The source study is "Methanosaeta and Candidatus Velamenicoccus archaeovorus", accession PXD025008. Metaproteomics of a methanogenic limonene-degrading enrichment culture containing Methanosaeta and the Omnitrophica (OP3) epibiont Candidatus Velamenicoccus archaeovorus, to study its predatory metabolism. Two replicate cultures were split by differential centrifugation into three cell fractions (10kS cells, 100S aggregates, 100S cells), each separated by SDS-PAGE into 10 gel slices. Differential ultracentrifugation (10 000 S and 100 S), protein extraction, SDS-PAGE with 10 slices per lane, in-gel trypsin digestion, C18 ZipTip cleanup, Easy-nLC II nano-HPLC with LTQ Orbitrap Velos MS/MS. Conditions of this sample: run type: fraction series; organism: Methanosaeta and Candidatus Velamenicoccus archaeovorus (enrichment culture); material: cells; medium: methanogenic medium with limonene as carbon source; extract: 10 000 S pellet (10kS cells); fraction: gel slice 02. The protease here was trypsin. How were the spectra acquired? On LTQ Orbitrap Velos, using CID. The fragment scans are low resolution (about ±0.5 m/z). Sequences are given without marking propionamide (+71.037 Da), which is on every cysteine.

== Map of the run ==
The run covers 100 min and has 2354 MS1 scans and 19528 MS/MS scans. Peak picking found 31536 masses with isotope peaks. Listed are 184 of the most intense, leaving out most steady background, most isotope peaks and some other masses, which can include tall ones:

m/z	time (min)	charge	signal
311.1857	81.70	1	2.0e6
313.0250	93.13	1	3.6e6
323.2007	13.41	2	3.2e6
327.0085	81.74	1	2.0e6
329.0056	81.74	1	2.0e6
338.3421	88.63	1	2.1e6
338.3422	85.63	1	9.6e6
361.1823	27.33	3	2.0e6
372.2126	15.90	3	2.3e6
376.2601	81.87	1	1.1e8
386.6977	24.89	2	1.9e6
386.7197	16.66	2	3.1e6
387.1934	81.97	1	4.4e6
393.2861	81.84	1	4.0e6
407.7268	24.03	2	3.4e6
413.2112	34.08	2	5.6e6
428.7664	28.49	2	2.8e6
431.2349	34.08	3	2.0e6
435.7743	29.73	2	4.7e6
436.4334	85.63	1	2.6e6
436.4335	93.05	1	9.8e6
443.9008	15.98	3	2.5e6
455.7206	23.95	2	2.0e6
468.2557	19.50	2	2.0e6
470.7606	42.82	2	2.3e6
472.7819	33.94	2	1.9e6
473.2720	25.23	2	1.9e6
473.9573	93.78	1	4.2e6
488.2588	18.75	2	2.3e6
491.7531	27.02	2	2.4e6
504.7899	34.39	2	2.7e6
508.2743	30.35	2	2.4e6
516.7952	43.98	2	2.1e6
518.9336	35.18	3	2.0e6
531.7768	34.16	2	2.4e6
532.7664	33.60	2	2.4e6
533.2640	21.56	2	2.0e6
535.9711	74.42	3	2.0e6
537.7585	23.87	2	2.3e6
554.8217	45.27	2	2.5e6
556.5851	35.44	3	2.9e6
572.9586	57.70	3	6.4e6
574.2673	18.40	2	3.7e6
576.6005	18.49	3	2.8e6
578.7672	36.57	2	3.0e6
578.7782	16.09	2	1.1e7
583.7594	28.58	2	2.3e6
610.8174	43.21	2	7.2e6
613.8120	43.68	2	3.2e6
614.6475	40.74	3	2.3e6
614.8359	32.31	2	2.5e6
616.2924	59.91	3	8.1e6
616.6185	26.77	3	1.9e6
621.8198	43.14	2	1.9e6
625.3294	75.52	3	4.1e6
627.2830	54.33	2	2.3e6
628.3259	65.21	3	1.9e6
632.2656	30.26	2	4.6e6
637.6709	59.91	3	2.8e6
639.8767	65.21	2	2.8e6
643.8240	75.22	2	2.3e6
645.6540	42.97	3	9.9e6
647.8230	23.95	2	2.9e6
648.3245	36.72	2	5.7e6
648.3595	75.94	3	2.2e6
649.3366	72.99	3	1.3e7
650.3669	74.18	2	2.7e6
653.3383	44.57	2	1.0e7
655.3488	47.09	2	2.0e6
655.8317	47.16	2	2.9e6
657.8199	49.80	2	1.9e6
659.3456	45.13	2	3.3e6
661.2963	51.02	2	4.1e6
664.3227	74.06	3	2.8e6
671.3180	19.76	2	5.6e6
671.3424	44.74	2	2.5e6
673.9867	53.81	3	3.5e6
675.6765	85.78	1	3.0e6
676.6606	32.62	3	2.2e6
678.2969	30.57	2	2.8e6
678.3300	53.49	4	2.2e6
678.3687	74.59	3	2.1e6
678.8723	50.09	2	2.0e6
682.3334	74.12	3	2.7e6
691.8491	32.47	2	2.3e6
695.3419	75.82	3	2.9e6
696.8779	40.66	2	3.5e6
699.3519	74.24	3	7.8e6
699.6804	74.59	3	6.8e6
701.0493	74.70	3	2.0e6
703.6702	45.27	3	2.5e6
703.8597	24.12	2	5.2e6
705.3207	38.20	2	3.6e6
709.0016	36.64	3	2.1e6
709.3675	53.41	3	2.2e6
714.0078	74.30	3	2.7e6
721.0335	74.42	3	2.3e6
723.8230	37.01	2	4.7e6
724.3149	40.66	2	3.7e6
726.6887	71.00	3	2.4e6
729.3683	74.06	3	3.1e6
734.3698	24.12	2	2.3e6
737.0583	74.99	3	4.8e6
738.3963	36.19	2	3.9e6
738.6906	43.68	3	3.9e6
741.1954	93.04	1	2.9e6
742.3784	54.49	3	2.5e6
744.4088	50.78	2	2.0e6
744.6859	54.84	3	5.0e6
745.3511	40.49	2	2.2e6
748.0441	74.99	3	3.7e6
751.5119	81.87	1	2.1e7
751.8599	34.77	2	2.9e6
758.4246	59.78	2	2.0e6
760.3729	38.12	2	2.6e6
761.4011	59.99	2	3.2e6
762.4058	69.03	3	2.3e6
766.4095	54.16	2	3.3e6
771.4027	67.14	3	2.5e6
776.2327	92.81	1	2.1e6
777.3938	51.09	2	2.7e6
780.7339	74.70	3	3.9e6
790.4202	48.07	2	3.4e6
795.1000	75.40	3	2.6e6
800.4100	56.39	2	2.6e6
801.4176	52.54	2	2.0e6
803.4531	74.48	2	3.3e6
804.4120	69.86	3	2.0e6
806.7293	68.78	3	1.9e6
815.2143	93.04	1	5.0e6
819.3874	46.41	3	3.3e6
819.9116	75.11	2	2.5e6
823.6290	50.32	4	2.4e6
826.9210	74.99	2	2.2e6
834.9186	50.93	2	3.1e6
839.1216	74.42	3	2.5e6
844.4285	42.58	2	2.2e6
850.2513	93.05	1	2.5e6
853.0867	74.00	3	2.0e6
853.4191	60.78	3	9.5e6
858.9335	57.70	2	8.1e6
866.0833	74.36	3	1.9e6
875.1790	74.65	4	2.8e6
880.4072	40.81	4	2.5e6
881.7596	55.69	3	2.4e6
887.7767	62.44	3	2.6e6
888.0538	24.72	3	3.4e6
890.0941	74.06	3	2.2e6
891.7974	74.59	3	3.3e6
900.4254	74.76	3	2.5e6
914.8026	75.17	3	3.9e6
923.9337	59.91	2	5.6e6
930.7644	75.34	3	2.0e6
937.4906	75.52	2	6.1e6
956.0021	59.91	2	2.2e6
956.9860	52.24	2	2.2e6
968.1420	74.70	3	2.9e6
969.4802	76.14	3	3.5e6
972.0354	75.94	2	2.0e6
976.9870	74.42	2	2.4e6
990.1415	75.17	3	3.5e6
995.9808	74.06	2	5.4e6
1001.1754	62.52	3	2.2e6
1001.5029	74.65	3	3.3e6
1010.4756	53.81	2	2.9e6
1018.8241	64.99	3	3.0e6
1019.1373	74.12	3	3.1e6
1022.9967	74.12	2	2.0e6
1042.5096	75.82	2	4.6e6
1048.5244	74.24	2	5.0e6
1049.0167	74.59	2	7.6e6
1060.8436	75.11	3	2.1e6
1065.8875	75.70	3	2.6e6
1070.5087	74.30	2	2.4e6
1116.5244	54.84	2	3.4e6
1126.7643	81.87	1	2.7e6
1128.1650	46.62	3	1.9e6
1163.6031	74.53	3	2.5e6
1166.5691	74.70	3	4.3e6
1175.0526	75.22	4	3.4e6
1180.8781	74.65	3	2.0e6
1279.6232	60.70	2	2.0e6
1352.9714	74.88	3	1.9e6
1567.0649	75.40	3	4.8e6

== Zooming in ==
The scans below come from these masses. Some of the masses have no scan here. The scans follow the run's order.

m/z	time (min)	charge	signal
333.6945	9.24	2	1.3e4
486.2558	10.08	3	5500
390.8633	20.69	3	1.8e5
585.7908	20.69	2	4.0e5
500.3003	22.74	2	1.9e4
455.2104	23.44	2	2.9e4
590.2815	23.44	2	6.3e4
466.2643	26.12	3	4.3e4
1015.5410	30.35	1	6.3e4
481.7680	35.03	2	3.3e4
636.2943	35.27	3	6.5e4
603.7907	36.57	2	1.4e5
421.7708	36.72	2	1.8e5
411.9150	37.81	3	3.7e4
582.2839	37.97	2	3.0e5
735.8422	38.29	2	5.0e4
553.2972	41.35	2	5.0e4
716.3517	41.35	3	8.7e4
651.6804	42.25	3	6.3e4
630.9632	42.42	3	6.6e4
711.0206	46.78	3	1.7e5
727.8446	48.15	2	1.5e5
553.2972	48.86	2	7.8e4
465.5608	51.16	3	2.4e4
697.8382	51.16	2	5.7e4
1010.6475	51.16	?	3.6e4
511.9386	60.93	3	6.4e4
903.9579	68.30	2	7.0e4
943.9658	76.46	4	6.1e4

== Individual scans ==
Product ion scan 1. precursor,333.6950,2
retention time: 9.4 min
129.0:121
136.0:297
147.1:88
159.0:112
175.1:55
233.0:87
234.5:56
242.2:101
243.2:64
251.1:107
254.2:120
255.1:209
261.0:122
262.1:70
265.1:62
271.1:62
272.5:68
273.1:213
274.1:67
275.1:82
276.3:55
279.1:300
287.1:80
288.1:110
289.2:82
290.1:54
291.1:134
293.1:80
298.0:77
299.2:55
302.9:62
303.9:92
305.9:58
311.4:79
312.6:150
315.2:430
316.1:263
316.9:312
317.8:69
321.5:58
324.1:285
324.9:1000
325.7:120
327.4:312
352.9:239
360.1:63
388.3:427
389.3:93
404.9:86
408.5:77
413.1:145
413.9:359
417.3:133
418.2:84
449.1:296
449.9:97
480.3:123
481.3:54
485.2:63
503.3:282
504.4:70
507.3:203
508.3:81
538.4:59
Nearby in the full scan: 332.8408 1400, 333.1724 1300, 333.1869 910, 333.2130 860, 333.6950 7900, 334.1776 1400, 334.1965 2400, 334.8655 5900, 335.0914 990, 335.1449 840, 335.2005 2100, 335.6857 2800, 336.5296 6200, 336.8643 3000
Peak assignments: none made
Top hit: not identified

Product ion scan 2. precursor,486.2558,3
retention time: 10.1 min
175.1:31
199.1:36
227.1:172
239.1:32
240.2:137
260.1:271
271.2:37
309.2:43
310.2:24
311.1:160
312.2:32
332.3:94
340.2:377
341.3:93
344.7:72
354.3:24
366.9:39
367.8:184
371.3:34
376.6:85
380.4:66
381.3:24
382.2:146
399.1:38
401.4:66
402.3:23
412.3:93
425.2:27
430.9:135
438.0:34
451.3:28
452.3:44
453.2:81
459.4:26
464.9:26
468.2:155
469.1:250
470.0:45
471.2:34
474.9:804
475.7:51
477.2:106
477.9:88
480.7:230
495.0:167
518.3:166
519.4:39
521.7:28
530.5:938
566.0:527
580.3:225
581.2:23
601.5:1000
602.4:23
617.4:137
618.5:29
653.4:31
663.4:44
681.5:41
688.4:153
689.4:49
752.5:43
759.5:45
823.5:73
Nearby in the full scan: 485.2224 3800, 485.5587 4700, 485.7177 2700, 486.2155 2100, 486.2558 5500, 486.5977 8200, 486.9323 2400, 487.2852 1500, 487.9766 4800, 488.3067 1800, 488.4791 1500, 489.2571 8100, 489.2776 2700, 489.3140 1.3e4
Peak assignments: none made
Top hit: unknown

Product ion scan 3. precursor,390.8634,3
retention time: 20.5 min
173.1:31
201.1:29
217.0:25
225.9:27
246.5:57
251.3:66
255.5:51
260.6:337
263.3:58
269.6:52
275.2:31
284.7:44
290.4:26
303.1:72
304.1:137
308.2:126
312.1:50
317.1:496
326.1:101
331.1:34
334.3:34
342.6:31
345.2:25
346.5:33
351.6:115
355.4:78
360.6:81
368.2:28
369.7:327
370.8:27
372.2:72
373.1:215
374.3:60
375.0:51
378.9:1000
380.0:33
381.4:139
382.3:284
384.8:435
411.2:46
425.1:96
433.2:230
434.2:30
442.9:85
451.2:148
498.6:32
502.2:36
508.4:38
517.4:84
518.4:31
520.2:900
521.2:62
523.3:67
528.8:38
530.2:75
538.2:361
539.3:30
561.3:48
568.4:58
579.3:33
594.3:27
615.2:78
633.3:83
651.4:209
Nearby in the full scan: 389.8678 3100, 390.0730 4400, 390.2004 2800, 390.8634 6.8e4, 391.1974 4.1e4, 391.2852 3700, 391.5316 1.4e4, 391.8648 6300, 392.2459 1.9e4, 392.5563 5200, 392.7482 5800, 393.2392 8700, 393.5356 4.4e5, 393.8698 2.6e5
Peak assignments: 304.1: y2 | 433.2: y3 | 520.2: y4 | 633.3: y5 | 317.1: y5++ | 360.6: y6++ | 517.4: y9++ | 451.2: b4 | 538.2: b5 | 269.6: b5++ | 651.4: b6 | 326.1: b6++ | 369.7: b7++ | 502.2: y4-H2O | 308.2: y5-H2O++ | 351.6: y6-H2O++ | 260.6: y4++ or b5-H2O++ | 384.8: precursor-H2O+++ | 521.2: y4 isotope | 539.3: b5 isotope
Top hit: HLEASLSEER, 0.99

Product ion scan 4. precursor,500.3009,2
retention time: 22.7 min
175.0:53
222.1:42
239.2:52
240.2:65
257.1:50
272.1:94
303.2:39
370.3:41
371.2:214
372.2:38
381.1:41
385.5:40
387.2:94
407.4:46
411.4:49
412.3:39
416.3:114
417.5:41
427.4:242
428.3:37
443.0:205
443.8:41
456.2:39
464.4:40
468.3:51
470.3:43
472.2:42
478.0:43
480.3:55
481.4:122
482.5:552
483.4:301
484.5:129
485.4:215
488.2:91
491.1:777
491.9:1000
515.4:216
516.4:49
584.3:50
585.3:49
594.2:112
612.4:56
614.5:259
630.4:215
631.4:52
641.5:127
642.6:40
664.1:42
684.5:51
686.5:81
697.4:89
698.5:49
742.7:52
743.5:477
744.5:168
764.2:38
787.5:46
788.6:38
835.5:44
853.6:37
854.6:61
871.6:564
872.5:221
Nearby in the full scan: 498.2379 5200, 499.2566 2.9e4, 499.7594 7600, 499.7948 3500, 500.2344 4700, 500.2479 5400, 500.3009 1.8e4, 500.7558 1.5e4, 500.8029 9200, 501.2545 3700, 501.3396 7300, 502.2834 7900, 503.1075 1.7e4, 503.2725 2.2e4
Peak assignments: 303.2: y2 | 416.3: y3 | 515.4: y4 | 630.4: y5 | 743.5: y6 | 871.6: y7 | 370.3: b3 | 485.4: b4 | 697.4: b6 | 612.4: y5-H2O | 853.6: y7-H2O | 854.6: y7-NH3 | 427.4: y7-H2O++ | 239.2: b2-H2O | 240.2: b2-NH3 | 468.3: b4-NH3 | 491.1: precursor-H2O++ | 417.5: y3 isotope | 516.4: y4 isotope | 631.4: y5 isotope | 698.5: b6 isotope | 744.5: y6 isotope | 872.5: y7 isotope
Top hit: KQLDVLQR, 0.99

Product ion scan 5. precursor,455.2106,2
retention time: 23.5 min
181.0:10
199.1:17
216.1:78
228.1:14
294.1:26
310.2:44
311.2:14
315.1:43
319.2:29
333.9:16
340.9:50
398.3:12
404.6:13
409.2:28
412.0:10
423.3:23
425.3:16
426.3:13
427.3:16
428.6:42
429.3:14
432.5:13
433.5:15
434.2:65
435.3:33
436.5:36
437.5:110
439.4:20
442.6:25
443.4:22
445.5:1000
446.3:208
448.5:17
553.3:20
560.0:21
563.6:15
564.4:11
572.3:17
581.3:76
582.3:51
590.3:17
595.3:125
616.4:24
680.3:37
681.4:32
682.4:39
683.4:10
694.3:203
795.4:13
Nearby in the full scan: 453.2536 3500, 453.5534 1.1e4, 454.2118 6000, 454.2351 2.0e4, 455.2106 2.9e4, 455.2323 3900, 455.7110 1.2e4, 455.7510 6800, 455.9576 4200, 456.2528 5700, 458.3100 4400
Peak assignments: 294.1: y2 | 409.2: y3 | 595.3: y4 | 694.3: y5 | 216.1: b2 | 315.1: b3 | 616.4: b5 | 446.3: precursor-H2O++
Top hit: SQVWDM[+15.9949]K, 0.99

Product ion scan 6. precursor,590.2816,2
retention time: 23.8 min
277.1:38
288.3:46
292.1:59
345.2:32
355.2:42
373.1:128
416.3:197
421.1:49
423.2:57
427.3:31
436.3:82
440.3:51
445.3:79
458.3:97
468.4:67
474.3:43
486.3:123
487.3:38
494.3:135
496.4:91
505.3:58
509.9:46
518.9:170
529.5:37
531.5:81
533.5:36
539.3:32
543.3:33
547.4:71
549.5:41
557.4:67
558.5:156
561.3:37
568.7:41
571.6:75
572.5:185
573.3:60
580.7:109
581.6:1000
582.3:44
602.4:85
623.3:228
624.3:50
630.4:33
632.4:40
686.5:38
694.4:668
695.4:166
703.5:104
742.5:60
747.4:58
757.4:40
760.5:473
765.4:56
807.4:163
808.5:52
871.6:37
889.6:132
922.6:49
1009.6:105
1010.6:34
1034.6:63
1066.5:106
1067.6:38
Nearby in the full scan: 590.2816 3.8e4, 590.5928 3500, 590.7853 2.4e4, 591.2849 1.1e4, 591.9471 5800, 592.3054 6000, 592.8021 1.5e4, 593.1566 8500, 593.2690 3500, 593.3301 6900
Peak assignments: 423.2: y3 | 494.3: y4 | 623.3: y5 | 694.4: y6 | 807.4: y7 | 922.6: y8 | 1009.6: y9 | 505.3: y9++ | 1066.5: y10 | 373.1: b4 | 486.3: b5 | 557.4: b6 | 686.5: b7 | 757.4: b8 | 496.4: y9-H2O++ | 355.2: b4-H2O | 468.4: b5-H2O | 539.3: b6-H2O | 345.2: a4 | 458.3: a5 | 581.6: precursor-H2O++ | 487.3: b5 isotope | 624.3: y5 isotope | 695.4: y6 isotope | 808.5: y7 isotope | 1010.6: y9 isotope | 1067.6: y10 isotope
Top hit: IGSDIAEAM[+15.9949]EK, 0.99

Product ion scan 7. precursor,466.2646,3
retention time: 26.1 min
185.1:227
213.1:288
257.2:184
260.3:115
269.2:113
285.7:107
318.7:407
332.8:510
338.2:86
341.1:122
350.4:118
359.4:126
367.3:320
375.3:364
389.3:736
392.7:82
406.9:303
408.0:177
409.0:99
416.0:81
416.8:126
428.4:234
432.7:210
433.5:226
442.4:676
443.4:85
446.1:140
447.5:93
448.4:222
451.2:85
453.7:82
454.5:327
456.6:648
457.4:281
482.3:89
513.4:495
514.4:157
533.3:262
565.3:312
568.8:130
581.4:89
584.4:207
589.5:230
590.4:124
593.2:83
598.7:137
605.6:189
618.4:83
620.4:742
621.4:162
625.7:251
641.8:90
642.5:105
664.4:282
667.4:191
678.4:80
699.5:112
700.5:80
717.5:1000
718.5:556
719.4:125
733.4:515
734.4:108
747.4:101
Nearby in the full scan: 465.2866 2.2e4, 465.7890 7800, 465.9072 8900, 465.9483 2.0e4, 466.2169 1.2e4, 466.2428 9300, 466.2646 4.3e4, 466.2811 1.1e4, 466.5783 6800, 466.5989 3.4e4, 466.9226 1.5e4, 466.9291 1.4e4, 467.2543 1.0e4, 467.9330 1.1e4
Peak assignments: 389.3: y3 | 533.3: y5 | 620.4: y6 | 733.4: y7 | 367.3: y7++ | 416.8: y8++ | 565.3: b5 | 664.4: b6 | 332.8: b6++ | 621.4: y6 isotope | 734.4: y7 isotope
Top hit: KHDAIVLSSGLEK, 0.95

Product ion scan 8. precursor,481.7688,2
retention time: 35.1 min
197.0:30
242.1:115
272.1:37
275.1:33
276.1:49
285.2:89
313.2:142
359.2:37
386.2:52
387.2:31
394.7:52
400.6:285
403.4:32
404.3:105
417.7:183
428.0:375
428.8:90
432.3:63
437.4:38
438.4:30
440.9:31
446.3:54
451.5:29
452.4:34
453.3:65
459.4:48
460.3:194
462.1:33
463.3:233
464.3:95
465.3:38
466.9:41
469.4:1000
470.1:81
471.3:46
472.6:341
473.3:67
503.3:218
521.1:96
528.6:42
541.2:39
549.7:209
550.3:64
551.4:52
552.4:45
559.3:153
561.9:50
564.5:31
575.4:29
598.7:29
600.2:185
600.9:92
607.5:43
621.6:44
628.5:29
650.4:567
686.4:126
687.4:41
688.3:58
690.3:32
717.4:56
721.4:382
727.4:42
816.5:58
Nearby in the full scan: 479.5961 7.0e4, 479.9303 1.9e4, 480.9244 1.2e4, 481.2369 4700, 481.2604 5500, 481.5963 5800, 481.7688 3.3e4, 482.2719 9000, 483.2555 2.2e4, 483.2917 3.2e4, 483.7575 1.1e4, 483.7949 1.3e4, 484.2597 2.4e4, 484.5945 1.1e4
Peak assignments: 275.1: y2 | 404.3: y3 | 503.3: y4 | 650.4: y5 | 721.4: y6 | 417.7: y7++ | 242.1: b3 | 313.2: b4 | 460.3: b5 | 559.3: b6 | 688.3: b7 | 386.2: y3-H2O | 285.2: a4 | 432.3: a5 | 472.6: precursor-H2O++
Top hit: AGLAFVEQK, 0.99

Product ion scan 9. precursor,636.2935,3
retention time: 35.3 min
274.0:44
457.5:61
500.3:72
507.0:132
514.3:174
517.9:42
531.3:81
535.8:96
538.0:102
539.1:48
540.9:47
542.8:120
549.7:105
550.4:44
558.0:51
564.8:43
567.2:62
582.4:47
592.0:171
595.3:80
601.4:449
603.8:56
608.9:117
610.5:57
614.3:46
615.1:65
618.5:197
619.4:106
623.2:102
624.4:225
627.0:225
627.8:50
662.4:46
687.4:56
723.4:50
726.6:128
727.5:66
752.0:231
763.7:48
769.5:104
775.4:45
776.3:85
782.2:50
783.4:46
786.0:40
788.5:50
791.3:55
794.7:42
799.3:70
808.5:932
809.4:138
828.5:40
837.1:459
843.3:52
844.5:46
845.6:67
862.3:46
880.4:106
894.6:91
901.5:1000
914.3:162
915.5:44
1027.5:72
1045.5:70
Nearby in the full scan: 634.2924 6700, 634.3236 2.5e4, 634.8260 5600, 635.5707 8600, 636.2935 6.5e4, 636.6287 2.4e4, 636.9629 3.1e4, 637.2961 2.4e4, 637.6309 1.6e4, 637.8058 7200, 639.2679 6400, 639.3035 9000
Peak assignments: 662.4: y6 | 880.4: y8 | 799.3: b7 | 914.3: b8 | 1027.5: b9 | 514.3: b9++ | 549.7: b10++ | 623.2: b11++ | 687.4: b12++ | 752.0: b13++ | 808.5: b14++ | 837.1: b15++ | 901.5: b16++ | 601.4: b16+++ | 274.0: y3-H2O | 791.3: y7-H2O | 915.5: b8 isotope
Top hit: APSREEEDLAM[+15.9949]KELGES, 0.99

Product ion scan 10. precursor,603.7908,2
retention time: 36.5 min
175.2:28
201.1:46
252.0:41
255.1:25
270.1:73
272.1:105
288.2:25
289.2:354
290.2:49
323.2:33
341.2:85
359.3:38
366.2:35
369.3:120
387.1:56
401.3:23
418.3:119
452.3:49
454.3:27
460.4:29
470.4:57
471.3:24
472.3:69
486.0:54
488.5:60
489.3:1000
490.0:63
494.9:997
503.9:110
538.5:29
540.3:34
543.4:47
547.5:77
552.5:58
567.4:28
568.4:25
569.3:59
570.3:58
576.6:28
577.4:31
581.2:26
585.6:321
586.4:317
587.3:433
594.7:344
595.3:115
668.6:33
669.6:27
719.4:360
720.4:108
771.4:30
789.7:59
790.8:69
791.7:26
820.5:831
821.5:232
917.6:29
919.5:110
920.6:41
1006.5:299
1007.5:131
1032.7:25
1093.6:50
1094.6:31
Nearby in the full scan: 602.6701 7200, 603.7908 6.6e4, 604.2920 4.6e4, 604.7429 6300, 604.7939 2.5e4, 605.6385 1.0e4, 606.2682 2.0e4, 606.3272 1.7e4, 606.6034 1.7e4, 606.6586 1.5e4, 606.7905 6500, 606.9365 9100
Peak assignments: 175.2: y1 | 418.3: y3 | 719.4: y5 | 820.5: y6 | 919.5: y7 | 1006.5: y8 | 503.9: y8++ | 1093.6: y9 | 547.5: y9++ | 288.2: b3 | 488.5: b5 | 917.6: b8 | 1032.7: b9 | 272.1: y2-H2O | 401.3: y3-NH3 | 587.3: y4-NH3 | 494.9: y8-H2O++ | 369.3: b4-H2O | 470.4: b5-H2O | 771.4: b7-H2O | 359.3: a4 | 594.7: precursor-H2O++ | 471.3: b5-H2O isotope | 720.4: y5 isotope | 821.5: y6 isotope | 920.6: y7 isotope | 1007.5: y8 isotope | 1094.6: y9 isotope
Top hit: LSSVTDWQDR, 0.99

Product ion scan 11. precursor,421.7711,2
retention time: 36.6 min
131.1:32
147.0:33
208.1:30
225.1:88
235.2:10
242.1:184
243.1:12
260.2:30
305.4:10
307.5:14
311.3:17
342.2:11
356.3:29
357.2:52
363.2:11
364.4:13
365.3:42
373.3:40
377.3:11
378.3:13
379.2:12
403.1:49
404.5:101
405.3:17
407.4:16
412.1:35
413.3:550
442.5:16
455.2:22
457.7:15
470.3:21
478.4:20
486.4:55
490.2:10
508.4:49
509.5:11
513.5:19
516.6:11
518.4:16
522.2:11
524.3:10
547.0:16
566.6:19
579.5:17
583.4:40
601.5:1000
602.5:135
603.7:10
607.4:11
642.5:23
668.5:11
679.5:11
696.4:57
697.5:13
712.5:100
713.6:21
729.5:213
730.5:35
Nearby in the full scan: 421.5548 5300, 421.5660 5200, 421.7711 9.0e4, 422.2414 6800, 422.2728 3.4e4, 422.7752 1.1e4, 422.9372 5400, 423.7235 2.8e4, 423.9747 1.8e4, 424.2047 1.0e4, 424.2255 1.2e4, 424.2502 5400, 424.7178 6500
Peak assignments: 147.0: y1 | 260.2: y2 | 373.3: y3 | 486.4: y4 | 601.5: y5 | 729.5: y6 | 365.3: y6++ | 242.1: b2 | 357.2: b3 | 470.3: b4 | 696.4: b6 | 712.5: y6-NH3 | 225.1: b2-NH3 | 602.5: y5 isotope | 697.5: b6 isotope | 713.6: y6-NH3 isotope | 730.5: y6 isotope
Top hit: LQDILIK, 0.99

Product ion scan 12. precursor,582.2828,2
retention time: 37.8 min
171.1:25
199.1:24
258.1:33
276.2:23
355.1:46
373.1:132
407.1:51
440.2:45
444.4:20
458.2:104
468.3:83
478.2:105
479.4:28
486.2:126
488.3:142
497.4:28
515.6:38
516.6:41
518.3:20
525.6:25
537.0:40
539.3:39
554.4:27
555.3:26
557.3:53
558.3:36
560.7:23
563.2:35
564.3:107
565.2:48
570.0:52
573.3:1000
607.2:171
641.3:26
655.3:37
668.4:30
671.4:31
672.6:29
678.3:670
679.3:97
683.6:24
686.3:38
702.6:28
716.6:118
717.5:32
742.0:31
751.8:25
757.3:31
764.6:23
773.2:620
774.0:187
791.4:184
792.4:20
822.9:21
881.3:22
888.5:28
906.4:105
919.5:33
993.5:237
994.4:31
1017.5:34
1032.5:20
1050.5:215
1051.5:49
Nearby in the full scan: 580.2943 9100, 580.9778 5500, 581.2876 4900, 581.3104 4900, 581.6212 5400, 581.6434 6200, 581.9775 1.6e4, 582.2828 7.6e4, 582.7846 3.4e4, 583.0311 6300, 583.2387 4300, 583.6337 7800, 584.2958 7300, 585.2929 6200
Compared with scan 6, the neutral mass is about 16.00 Da lighter. The peaks in common include that scan's b4, b5, b6, b7 and b8. Moved by the same mass: scan 6's y3 to 407.1, y4 to 478.2, y5 to 607.2, y6 to 678.3, y7 to 791.4.
Peak assignments: 276.2: y2 | 407.1: y3 | 478.2: y4 | 607.2: y5 | 678.3: y6 | 791.4: y7 | 906.4: y8 | 993.5: y9 | 1050.5: y10 | 171.1: b2 | 373.1: b4 | 486.2: b5 | 557.3: b6 | 686.3: b7 | 757.3: b8 | 1017.5: b10 | 488.3: y9-H2O++ | 1032.5: y10-H2O | 355.1: b4-H2O | 468.3: b5-H2O | 539.3: b6-H2O | 668.4: b7-H2O | 458.2: a5 | 573.3: precursor-H2O++ | 479.4: y4 isotope | 679.3: y6 isotope | 792.4: y7 isotope | 994.4: y9 isotope | 1051.5: y10 isotope
Top hit: IGSDIAEAMEK, 0.99

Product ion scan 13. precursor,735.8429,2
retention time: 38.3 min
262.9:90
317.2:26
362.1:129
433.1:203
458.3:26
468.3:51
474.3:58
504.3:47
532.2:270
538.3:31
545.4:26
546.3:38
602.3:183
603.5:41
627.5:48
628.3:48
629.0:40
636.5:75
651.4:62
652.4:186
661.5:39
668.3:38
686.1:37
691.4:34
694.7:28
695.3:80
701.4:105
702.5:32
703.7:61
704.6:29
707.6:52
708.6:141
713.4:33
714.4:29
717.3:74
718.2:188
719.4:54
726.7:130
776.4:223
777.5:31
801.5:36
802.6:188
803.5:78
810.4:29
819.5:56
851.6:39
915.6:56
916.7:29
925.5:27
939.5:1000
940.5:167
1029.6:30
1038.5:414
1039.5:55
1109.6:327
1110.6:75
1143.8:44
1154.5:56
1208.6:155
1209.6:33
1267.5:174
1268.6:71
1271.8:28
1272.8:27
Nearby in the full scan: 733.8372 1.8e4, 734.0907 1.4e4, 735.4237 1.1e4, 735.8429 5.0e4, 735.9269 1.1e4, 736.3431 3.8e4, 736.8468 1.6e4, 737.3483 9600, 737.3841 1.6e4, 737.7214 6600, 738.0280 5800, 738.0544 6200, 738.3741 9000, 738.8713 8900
Peak assignments: 317.2: y3 | 546.3: y6 | 661.5: y7 | 776.4: y8 | 939.5: y9 | 1038.5: y10 | 1109.6: y11 | 1208.6: y12 | 262.9: b2 | 362.1: b3 | 433.1: b4 | 532.2: b5 | 695.3: b6 | 810.4: b7 | 925.5: b8 | 1154.5: b11 | 1267.5: b12 | 504.3: a5 | 726.7: precursor-H2O++ | 777.5: y8 isotope | 940.5: y9 isotope | 1039.5: y10 isotope | 1110.6: y11 isotope | 1209.6: y12 isotope | 1268.6: b12 isotope
Top hit: DM[+15.9949]VAVYDDTGAIGK, 0.99

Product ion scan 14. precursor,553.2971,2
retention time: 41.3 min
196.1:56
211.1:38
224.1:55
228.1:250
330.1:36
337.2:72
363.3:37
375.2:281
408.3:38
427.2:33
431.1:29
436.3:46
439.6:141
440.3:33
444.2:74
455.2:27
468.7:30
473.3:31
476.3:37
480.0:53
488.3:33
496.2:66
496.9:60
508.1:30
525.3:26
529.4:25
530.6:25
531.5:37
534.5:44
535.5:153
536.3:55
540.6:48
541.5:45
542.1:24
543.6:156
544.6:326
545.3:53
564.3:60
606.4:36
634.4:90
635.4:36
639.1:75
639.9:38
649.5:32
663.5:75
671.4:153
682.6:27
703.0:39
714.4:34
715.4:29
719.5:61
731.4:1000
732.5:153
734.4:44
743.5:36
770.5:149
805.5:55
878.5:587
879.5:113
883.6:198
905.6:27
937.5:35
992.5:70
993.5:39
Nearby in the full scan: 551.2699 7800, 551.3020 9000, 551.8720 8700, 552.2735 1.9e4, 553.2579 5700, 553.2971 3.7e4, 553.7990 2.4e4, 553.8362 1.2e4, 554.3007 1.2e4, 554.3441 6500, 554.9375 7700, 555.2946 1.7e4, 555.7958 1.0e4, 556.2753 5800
Peak assignments: 363.3: y3 | 476.3: y4 | 634.4: y6 | 731.4: y7 | 878.5: y8 | 439.6: y8++ | 992.5: y9 | 228.1: b2 | 375.2: b3 | 529.4: b5 | 743.5: b7 | 714.4: y7-NH3 | 211.1: b2-NH3 | 455.2: b4-NH3 | 444.2: a4 | 544.6: precursor-H2O++ | 635.4: y6 isotope | 732.5: y7 isotope | 879.5: y8 isotope | 993.5: y9 isotope
Top hit: INFPGTLSEK, 0.99

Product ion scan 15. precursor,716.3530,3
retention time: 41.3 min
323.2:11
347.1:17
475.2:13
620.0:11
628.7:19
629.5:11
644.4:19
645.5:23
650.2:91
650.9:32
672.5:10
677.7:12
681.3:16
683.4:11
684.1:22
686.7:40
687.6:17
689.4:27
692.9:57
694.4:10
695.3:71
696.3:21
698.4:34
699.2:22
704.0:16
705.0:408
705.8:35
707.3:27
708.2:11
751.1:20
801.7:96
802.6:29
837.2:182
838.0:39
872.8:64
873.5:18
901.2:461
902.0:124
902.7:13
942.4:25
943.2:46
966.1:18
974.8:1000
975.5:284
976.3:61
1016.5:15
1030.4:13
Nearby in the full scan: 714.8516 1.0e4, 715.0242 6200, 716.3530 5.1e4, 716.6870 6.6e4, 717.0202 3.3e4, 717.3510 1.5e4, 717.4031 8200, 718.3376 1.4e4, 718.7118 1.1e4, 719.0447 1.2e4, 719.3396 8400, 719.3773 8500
Peak assignments: 645.5: y6 | 801.7: y14++ | 837.2: y15++ | 872.8: y16++ | 901.2: y17++ | 974.8: y18++ | 650.2: y18+++ | 692.9: y19+++ | 650.9: b12++
Top hit: AQM[+15.9949]GAATFTIYESDGATLRK, 0.90

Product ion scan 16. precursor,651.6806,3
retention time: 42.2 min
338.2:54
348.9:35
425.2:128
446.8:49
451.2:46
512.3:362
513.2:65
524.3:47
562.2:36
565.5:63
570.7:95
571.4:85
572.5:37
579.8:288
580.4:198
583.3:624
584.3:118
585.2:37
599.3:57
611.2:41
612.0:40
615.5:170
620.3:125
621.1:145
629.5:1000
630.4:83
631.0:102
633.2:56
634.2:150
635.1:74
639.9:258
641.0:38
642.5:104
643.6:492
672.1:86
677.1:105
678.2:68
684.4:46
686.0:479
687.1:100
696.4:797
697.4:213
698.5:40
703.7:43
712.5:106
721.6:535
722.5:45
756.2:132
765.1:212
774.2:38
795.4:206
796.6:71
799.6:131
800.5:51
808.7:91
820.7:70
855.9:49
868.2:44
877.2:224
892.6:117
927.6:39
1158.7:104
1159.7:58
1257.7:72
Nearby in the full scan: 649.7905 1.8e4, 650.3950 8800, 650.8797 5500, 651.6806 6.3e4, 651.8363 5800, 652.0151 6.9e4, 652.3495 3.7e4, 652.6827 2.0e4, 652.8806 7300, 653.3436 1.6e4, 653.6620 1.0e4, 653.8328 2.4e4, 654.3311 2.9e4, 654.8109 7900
Peak assignments: 338.2: y2 | 425.2: y3 | 512.3: y4 | 583.3: y5 | 696.4: y6 | 348.9: y6++ | 795.4: y7 | 820.7: y15++ | 877.2: y16++ | 927.6: y17++ | 571.4: b5 | 684.4: b6 | 1158.7: b11 | 579.8: b11++ | 1257.7: b12 | 629.5: b12++ | 686.0: b13++ | 721.6: b14++ | 765.1: b15++ | 808.7: b16++ | 677.1: b13-H2O++ | 712.5: b14-H2O++ | 756.2: y14++ or b15-H2O++ | 799.6: b7 or b16-H2O++ | 513.2: y4 isotope | 572.5: b5 isotope | 584.3: y5 isotope | 697.4: y6 isotope | 1159.7: b11 isotope
Top hit: VTIEKLDSSGQVIASSYR, 0.99

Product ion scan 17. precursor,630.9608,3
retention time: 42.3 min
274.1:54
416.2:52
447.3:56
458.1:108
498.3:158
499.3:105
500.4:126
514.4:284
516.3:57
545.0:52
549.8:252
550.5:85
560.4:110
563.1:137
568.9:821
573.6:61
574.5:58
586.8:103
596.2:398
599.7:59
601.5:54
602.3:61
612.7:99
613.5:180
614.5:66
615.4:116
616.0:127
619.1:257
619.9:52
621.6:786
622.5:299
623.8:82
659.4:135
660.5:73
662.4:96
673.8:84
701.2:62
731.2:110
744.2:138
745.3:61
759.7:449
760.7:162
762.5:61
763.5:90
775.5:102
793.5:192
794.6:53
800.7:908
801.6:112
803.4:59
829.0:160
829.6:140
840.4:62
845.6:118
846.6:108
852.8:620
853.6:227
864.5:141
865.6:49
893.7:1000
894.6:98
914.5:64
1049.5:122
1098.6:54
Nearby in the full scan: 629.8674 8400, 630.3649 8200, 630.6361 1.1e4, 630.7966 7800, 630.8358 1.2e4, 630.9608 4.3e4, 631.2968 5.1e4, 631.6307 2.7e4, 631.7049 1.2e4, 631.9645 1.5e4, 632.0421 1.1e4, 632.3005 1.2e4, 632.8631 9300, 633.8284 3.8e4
Compared with scan 9, the neutral mass is about 16.00 Da lighter. Recurring here: scan 9's b8, b9++, b10++ and y6. Moved by the same mass, divided by the ion's charge: scan 9's b11++ to 615.4, b13++ to 744.2, b14++ to 800.7, b15++ to 829.0, b16++ to 893.7.
Peak assignments: 662.4: y6 | 793.5: y7 | 864.5: y8 | 914.5: b8 | 458.1: b8++ | 514.4: b9++ | 1098.6: b10 | 549.8: b10++ | 615.4: b11++ | 744.2: b13++ | 800.7: b14++ | 829.0: b15++ | 893.7: b16++ | 596.2: b16+++ | 274.1: y3-H2O | 516.3: y5-H2O | 602.3: y11-H2O++ | 794.6: y7 isotope | 865.6: y8 isotope
Top hit: APSREEEDLAMKELGES, 0.98

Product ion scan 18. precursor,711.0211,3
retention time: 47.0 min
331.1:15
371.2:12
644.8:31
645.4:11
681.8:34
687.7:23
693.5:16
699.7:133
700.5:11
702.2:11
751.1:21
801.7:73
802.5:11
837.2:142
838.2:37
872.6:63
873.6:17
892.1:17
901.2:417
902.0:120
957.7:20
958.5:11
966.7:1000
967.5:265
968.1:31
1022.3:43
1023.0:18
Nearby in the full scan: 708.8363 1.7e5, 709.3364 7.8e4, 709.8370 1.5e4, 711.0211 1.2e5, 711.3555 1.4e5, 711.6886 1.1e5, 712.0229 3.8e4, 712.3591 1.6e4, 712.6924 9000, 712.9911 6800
Compared with scan 15, the neutral mass is about 16.00 Da lighter. The peaks in common include scan 15's y14++, y15++, y16++ and y17++. Moved by the same mass, divided by the ion's charge: that scan's y18++ to 966.7, y18+++ to 644.8.
Peak assignments: 751.1: y13++ | 801.7: y14++ | 837.2: y15++ | 872.6: y16++ | 901.2: y17++ | 966.7: y18++ | 644.8: y18+++ | 957.7: y18-H2O++
Top hit: AQMGAATFTIYESDGATLRK, 0.90

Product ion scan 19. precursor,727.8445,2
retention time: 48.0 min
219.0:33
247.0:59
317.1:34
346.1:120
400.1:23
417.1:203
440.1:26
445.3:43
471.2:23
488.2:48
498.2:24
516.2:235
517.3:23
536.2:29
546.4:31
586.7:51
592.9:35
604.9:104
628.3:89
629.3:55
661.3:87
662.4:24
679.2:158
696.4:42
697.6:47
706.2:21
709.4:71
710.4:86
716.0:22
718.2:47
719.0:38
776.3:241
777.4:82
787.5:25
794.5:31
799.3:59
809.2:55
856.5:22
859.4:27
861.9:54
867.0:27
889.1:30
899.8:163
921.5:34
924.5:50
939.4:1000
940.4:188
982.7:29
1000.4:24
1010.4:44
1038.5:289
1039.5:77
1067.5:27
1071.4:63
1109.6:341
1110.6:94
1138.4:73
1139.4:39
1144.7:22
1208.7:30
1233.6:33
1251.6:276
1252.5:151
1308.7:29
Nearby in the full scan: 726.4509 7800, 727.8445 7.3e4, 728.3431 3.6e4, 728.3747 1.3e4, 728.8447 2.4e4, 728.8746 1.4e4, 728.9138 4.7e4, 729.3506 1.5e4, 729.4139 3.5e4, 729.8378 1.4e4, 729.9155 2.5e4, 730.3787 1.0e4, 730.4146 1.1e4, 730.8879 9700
Against scan 13, the neutral mass is about 16.00 Da lighter. Recurring here: that scan's y3, y6, y7, y8, y9, y10, y11 and y12. Shifted by that mass: scan 13's b2 to 247.0, b3 to 346.1, b4 to 417.1, b5 to 516.2, b6 to 679.2.
Peak assignments: 317.1: y3 | 445.3: y5 | 546.4: y6 | 661.3: y7 | 776.3: y8 | 939.4: y9 | 1038.5: y10 | 1109.6: y11 | 1208.7: y12 | 604.9: y12++ | 247.0: b2 | 346.1: b3 | 417.1: b4 | 516.2: b5 | 679.2: b6 | 1010.4: b9 | 1067.5: b10 | 1138.4: b11 | 1251.6: b12 | 1308.7: b13 | 921.5: y9-H2O | 498.2: b5-H2O | 1233.6: b12-H2O | 219.0: a2 | 488.2: a5 | 517.3: b5 isotope | 662.4: y7 isotope | 777.4: y8 isotope | 940.4: y9 isotope | 1039.5: y10 isotope | 1110.6: y11 isotope | 1139.4: b11 isotope | 1252.5: b12 isotope
Top hit: DMVAVYDDTGAIGK, 0.99

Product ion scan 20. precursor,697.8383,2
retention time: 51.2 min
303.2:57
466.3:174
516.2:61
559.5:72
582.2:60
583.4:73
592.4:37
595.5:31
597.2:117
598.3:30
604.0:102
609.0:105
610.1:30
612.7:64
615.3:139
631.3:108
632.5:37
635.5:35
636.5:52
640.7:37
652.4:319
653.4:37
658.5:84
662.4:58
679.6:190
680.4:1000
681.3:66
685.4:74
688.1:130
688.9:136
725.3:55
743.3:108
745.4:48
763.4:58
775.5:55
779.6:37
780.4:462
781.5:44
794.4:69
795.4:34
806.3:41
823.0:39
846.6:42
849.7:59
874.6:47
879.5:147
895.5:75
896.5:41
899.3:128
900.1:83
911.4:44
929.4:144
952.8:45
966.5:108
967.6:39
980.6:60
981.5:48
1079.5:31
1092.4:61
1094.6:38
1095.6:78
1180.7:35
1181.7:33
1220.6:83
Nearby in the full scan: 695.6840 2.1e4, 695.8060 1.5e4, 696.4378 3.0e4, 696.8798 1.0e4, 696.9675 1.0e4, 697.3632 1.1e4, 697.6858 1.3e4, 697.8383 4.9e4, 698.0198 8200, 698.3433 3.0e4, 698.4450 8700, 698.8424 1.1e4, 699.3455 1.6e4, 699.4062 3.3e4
Peak assignments: 303.2: y2 | 466.3: y3 | 652.4: y4 | 780.4: y5 | 879.5: y6 | 980.6: y7 | 1095.6: y8 | 516.2: b5 | 615.3: b6 | 743.3: b7 | 929.4: b8 | 1092.4: b9 | 1220.6: b10 | 763.4: y5-NH3 | 604.0: y9-H2O++ | 725.3: b7-H2O | 911.4: b8-H2O | 688.9: precursor-H2O++ | 653.4: y4 isotope | 781.5: y5 isotope | 981.5: y7 isotope
Top hit: GLEDTVQWYQR, 0.99

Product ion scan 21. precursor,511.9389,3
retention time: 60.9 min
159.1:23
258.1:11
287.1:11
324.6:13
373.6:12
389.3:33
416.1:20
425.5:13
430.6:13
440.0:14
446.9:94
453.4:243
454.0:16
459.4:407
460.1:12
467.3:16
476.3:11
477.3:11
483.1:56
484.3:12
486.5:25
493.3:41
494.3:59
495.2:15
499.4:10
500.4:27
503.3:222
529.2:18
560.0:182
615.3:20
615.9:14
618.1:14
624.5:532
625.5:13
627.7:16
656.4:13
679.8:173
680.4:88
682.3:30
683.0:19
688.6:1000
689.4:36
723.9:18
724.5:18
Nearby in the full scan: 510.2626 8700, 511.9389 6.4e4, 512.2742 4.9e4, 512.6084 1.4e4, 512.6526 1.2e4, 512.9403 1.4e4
Peak assignments: 389.3: y6++ | 446.9: y7++ | 503.3: y8++ | 560.0: y9++ | 624.5: y10++ | 688.6: y11++ | 459.4: y11+++ | 159.1: b2 | 680.4: b12++ | 494.3: y8-H2O++ | 615.3: y10-H2O++ | 453.4: y11-H2O+++
Top hit: SAQELLDEFGLRR, 0.99

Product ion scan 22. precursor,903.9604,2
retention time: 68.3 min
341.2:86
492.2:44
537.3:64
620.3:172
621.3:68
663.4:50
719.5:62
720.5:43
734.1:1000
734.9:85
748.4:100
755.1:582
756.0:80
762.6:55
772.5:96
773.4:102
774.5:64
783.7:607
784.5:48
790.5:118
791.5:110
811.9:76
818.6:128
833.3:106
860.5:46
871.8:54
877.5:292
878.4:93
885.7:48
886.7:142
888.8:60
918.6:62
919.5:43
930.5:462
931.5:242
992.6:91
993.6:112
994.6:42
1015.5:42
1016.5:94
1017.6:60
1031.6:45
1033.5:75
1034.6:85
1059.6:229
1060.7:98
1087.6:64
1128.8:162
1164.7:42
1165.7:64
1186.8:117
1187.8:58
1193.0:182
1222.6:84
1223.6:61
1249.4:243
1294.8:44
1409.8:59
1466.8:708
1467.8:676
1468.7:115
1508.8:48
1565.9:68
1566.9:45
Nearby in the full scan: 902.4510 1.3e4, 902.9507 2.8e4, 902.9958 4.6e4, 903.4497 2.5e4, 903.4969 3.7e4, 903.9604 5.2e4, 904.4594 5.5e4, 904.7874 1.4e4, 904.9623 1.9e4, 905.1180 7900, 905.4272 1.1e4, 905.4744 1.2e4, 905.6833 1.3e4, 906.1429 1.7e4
Peak assignments: 663.4: y5 | 930.5: y8 | 1059.6: y9 | 1222.6: y10 | 1466.8: y12 | 734.1: y12++ | 1565.9: y13 | 783.7: y13++ | 341.2: b3 | 748.4: b6 | 877.5: b7 | 1031.6: b9 | 860.5: b7-NH3 | 878.4: b7 isotope | 931.5: y8 isotope | 1060.7: y9 isotope | 1223.6: y10 isotope | 1467.8: y12 isotope | 1566.9: y13 isotope
Top hit: LQVPFYEPGLEEMVR, 0.99

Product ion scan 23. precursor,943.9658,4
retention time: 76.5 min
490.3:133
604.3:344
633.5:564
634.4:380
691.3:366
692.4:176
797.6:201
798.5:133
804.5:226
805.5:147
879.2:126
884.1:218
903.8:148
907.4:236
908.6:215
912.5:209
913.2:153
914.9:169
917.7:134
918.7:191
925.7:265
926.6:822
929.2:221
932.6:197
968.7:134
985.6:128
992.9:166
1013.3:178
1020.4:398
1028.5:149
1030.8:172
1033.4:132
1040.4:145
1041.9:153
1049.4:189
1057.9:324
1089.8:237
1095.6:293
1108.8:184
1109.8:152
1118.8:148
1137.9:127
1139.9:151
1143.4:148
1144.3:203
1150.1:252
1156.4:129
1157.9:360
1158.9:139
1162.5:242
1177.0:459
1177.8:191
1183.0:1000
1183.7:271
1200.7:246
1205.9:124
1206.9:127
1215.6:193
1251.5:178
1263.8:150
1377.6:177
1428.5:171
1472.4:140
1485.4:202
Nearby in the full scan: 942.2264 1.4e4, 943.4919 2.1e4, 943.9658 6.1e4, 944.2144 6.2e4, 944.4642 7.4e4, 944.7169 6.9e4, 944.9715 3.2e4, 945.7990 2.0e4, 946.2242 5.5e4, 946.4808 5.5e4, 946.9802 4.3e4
Peak assignments: 490.3: y4 | 604.3: y5 | 691.3: y6 | 804.5: y7 | 1020.4: y9 | 1156.4: y20++ | 1206.9: y21++ | 1049.4: y28+++ | 1183.0: y32+++ | 968.7: b18++ | 1162.5: b21++ | 1377.6: b25++ | 1485.4: b27++ | 1215.6: b11-H2O | 1089.8: b20-H2O++ | 692.4: y6 isotope | 805.5: y7 isotope
Top hit: NIVSDVISELYGATKEDTFLQSQTLSELSNDAER, 0.90

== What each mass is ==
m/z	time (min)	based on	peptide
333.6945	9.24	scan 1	not assigned
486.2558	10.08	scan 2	not assigned
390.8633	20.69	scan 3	HLEASLSEER
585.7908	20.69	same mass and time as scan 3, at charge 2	HLEASLSEER
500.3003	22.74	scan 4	KQLDVLQR
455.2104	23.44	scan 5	SQVWDM[+15.9949]K
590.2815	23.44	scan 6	IGSDIAEAM[+15.9949]EK
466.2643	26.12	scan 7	KHDAIVLSSGLEK
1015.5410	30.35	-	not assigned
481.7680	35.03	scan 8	AGLAFVEQK
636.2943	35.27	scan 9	APSREEEDLAM[+15.9949]KELGES
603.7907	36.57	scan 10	LSSVTDWQDR
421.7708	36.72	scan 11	LQDILIK
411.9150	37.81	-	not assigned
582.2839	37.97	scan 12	IGSDIAEAMEK
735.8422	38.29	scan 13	DM[+15.9949]VAVYDDTGAIGK
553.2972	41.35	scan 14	INFPGTLSEK
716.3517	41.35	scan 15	AQM[+15.9949]GAATFTIYESDGATLRK
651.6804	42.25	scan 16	VTIEKLDSSGQVIASSYR
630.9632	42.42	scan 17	APSREEEDLAMKELGES
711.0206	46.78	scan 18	AQMGAATFTIYESDGATLRK
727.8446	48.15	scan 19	DMVAVYDDTGAIGK
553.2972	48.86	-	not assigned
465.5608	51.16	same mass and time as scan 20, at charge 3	GLEDTVQWYQR
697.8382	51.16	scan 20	GLEDTVQWYQR
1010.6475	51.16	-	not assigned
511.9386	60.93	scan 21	SAQELLDEFGLRR
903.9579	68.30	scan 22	LQVPFYEPGLEEMVR
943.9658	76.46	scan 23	NIVSDVISELYGATKEDTFLQSQTLSELSNDAER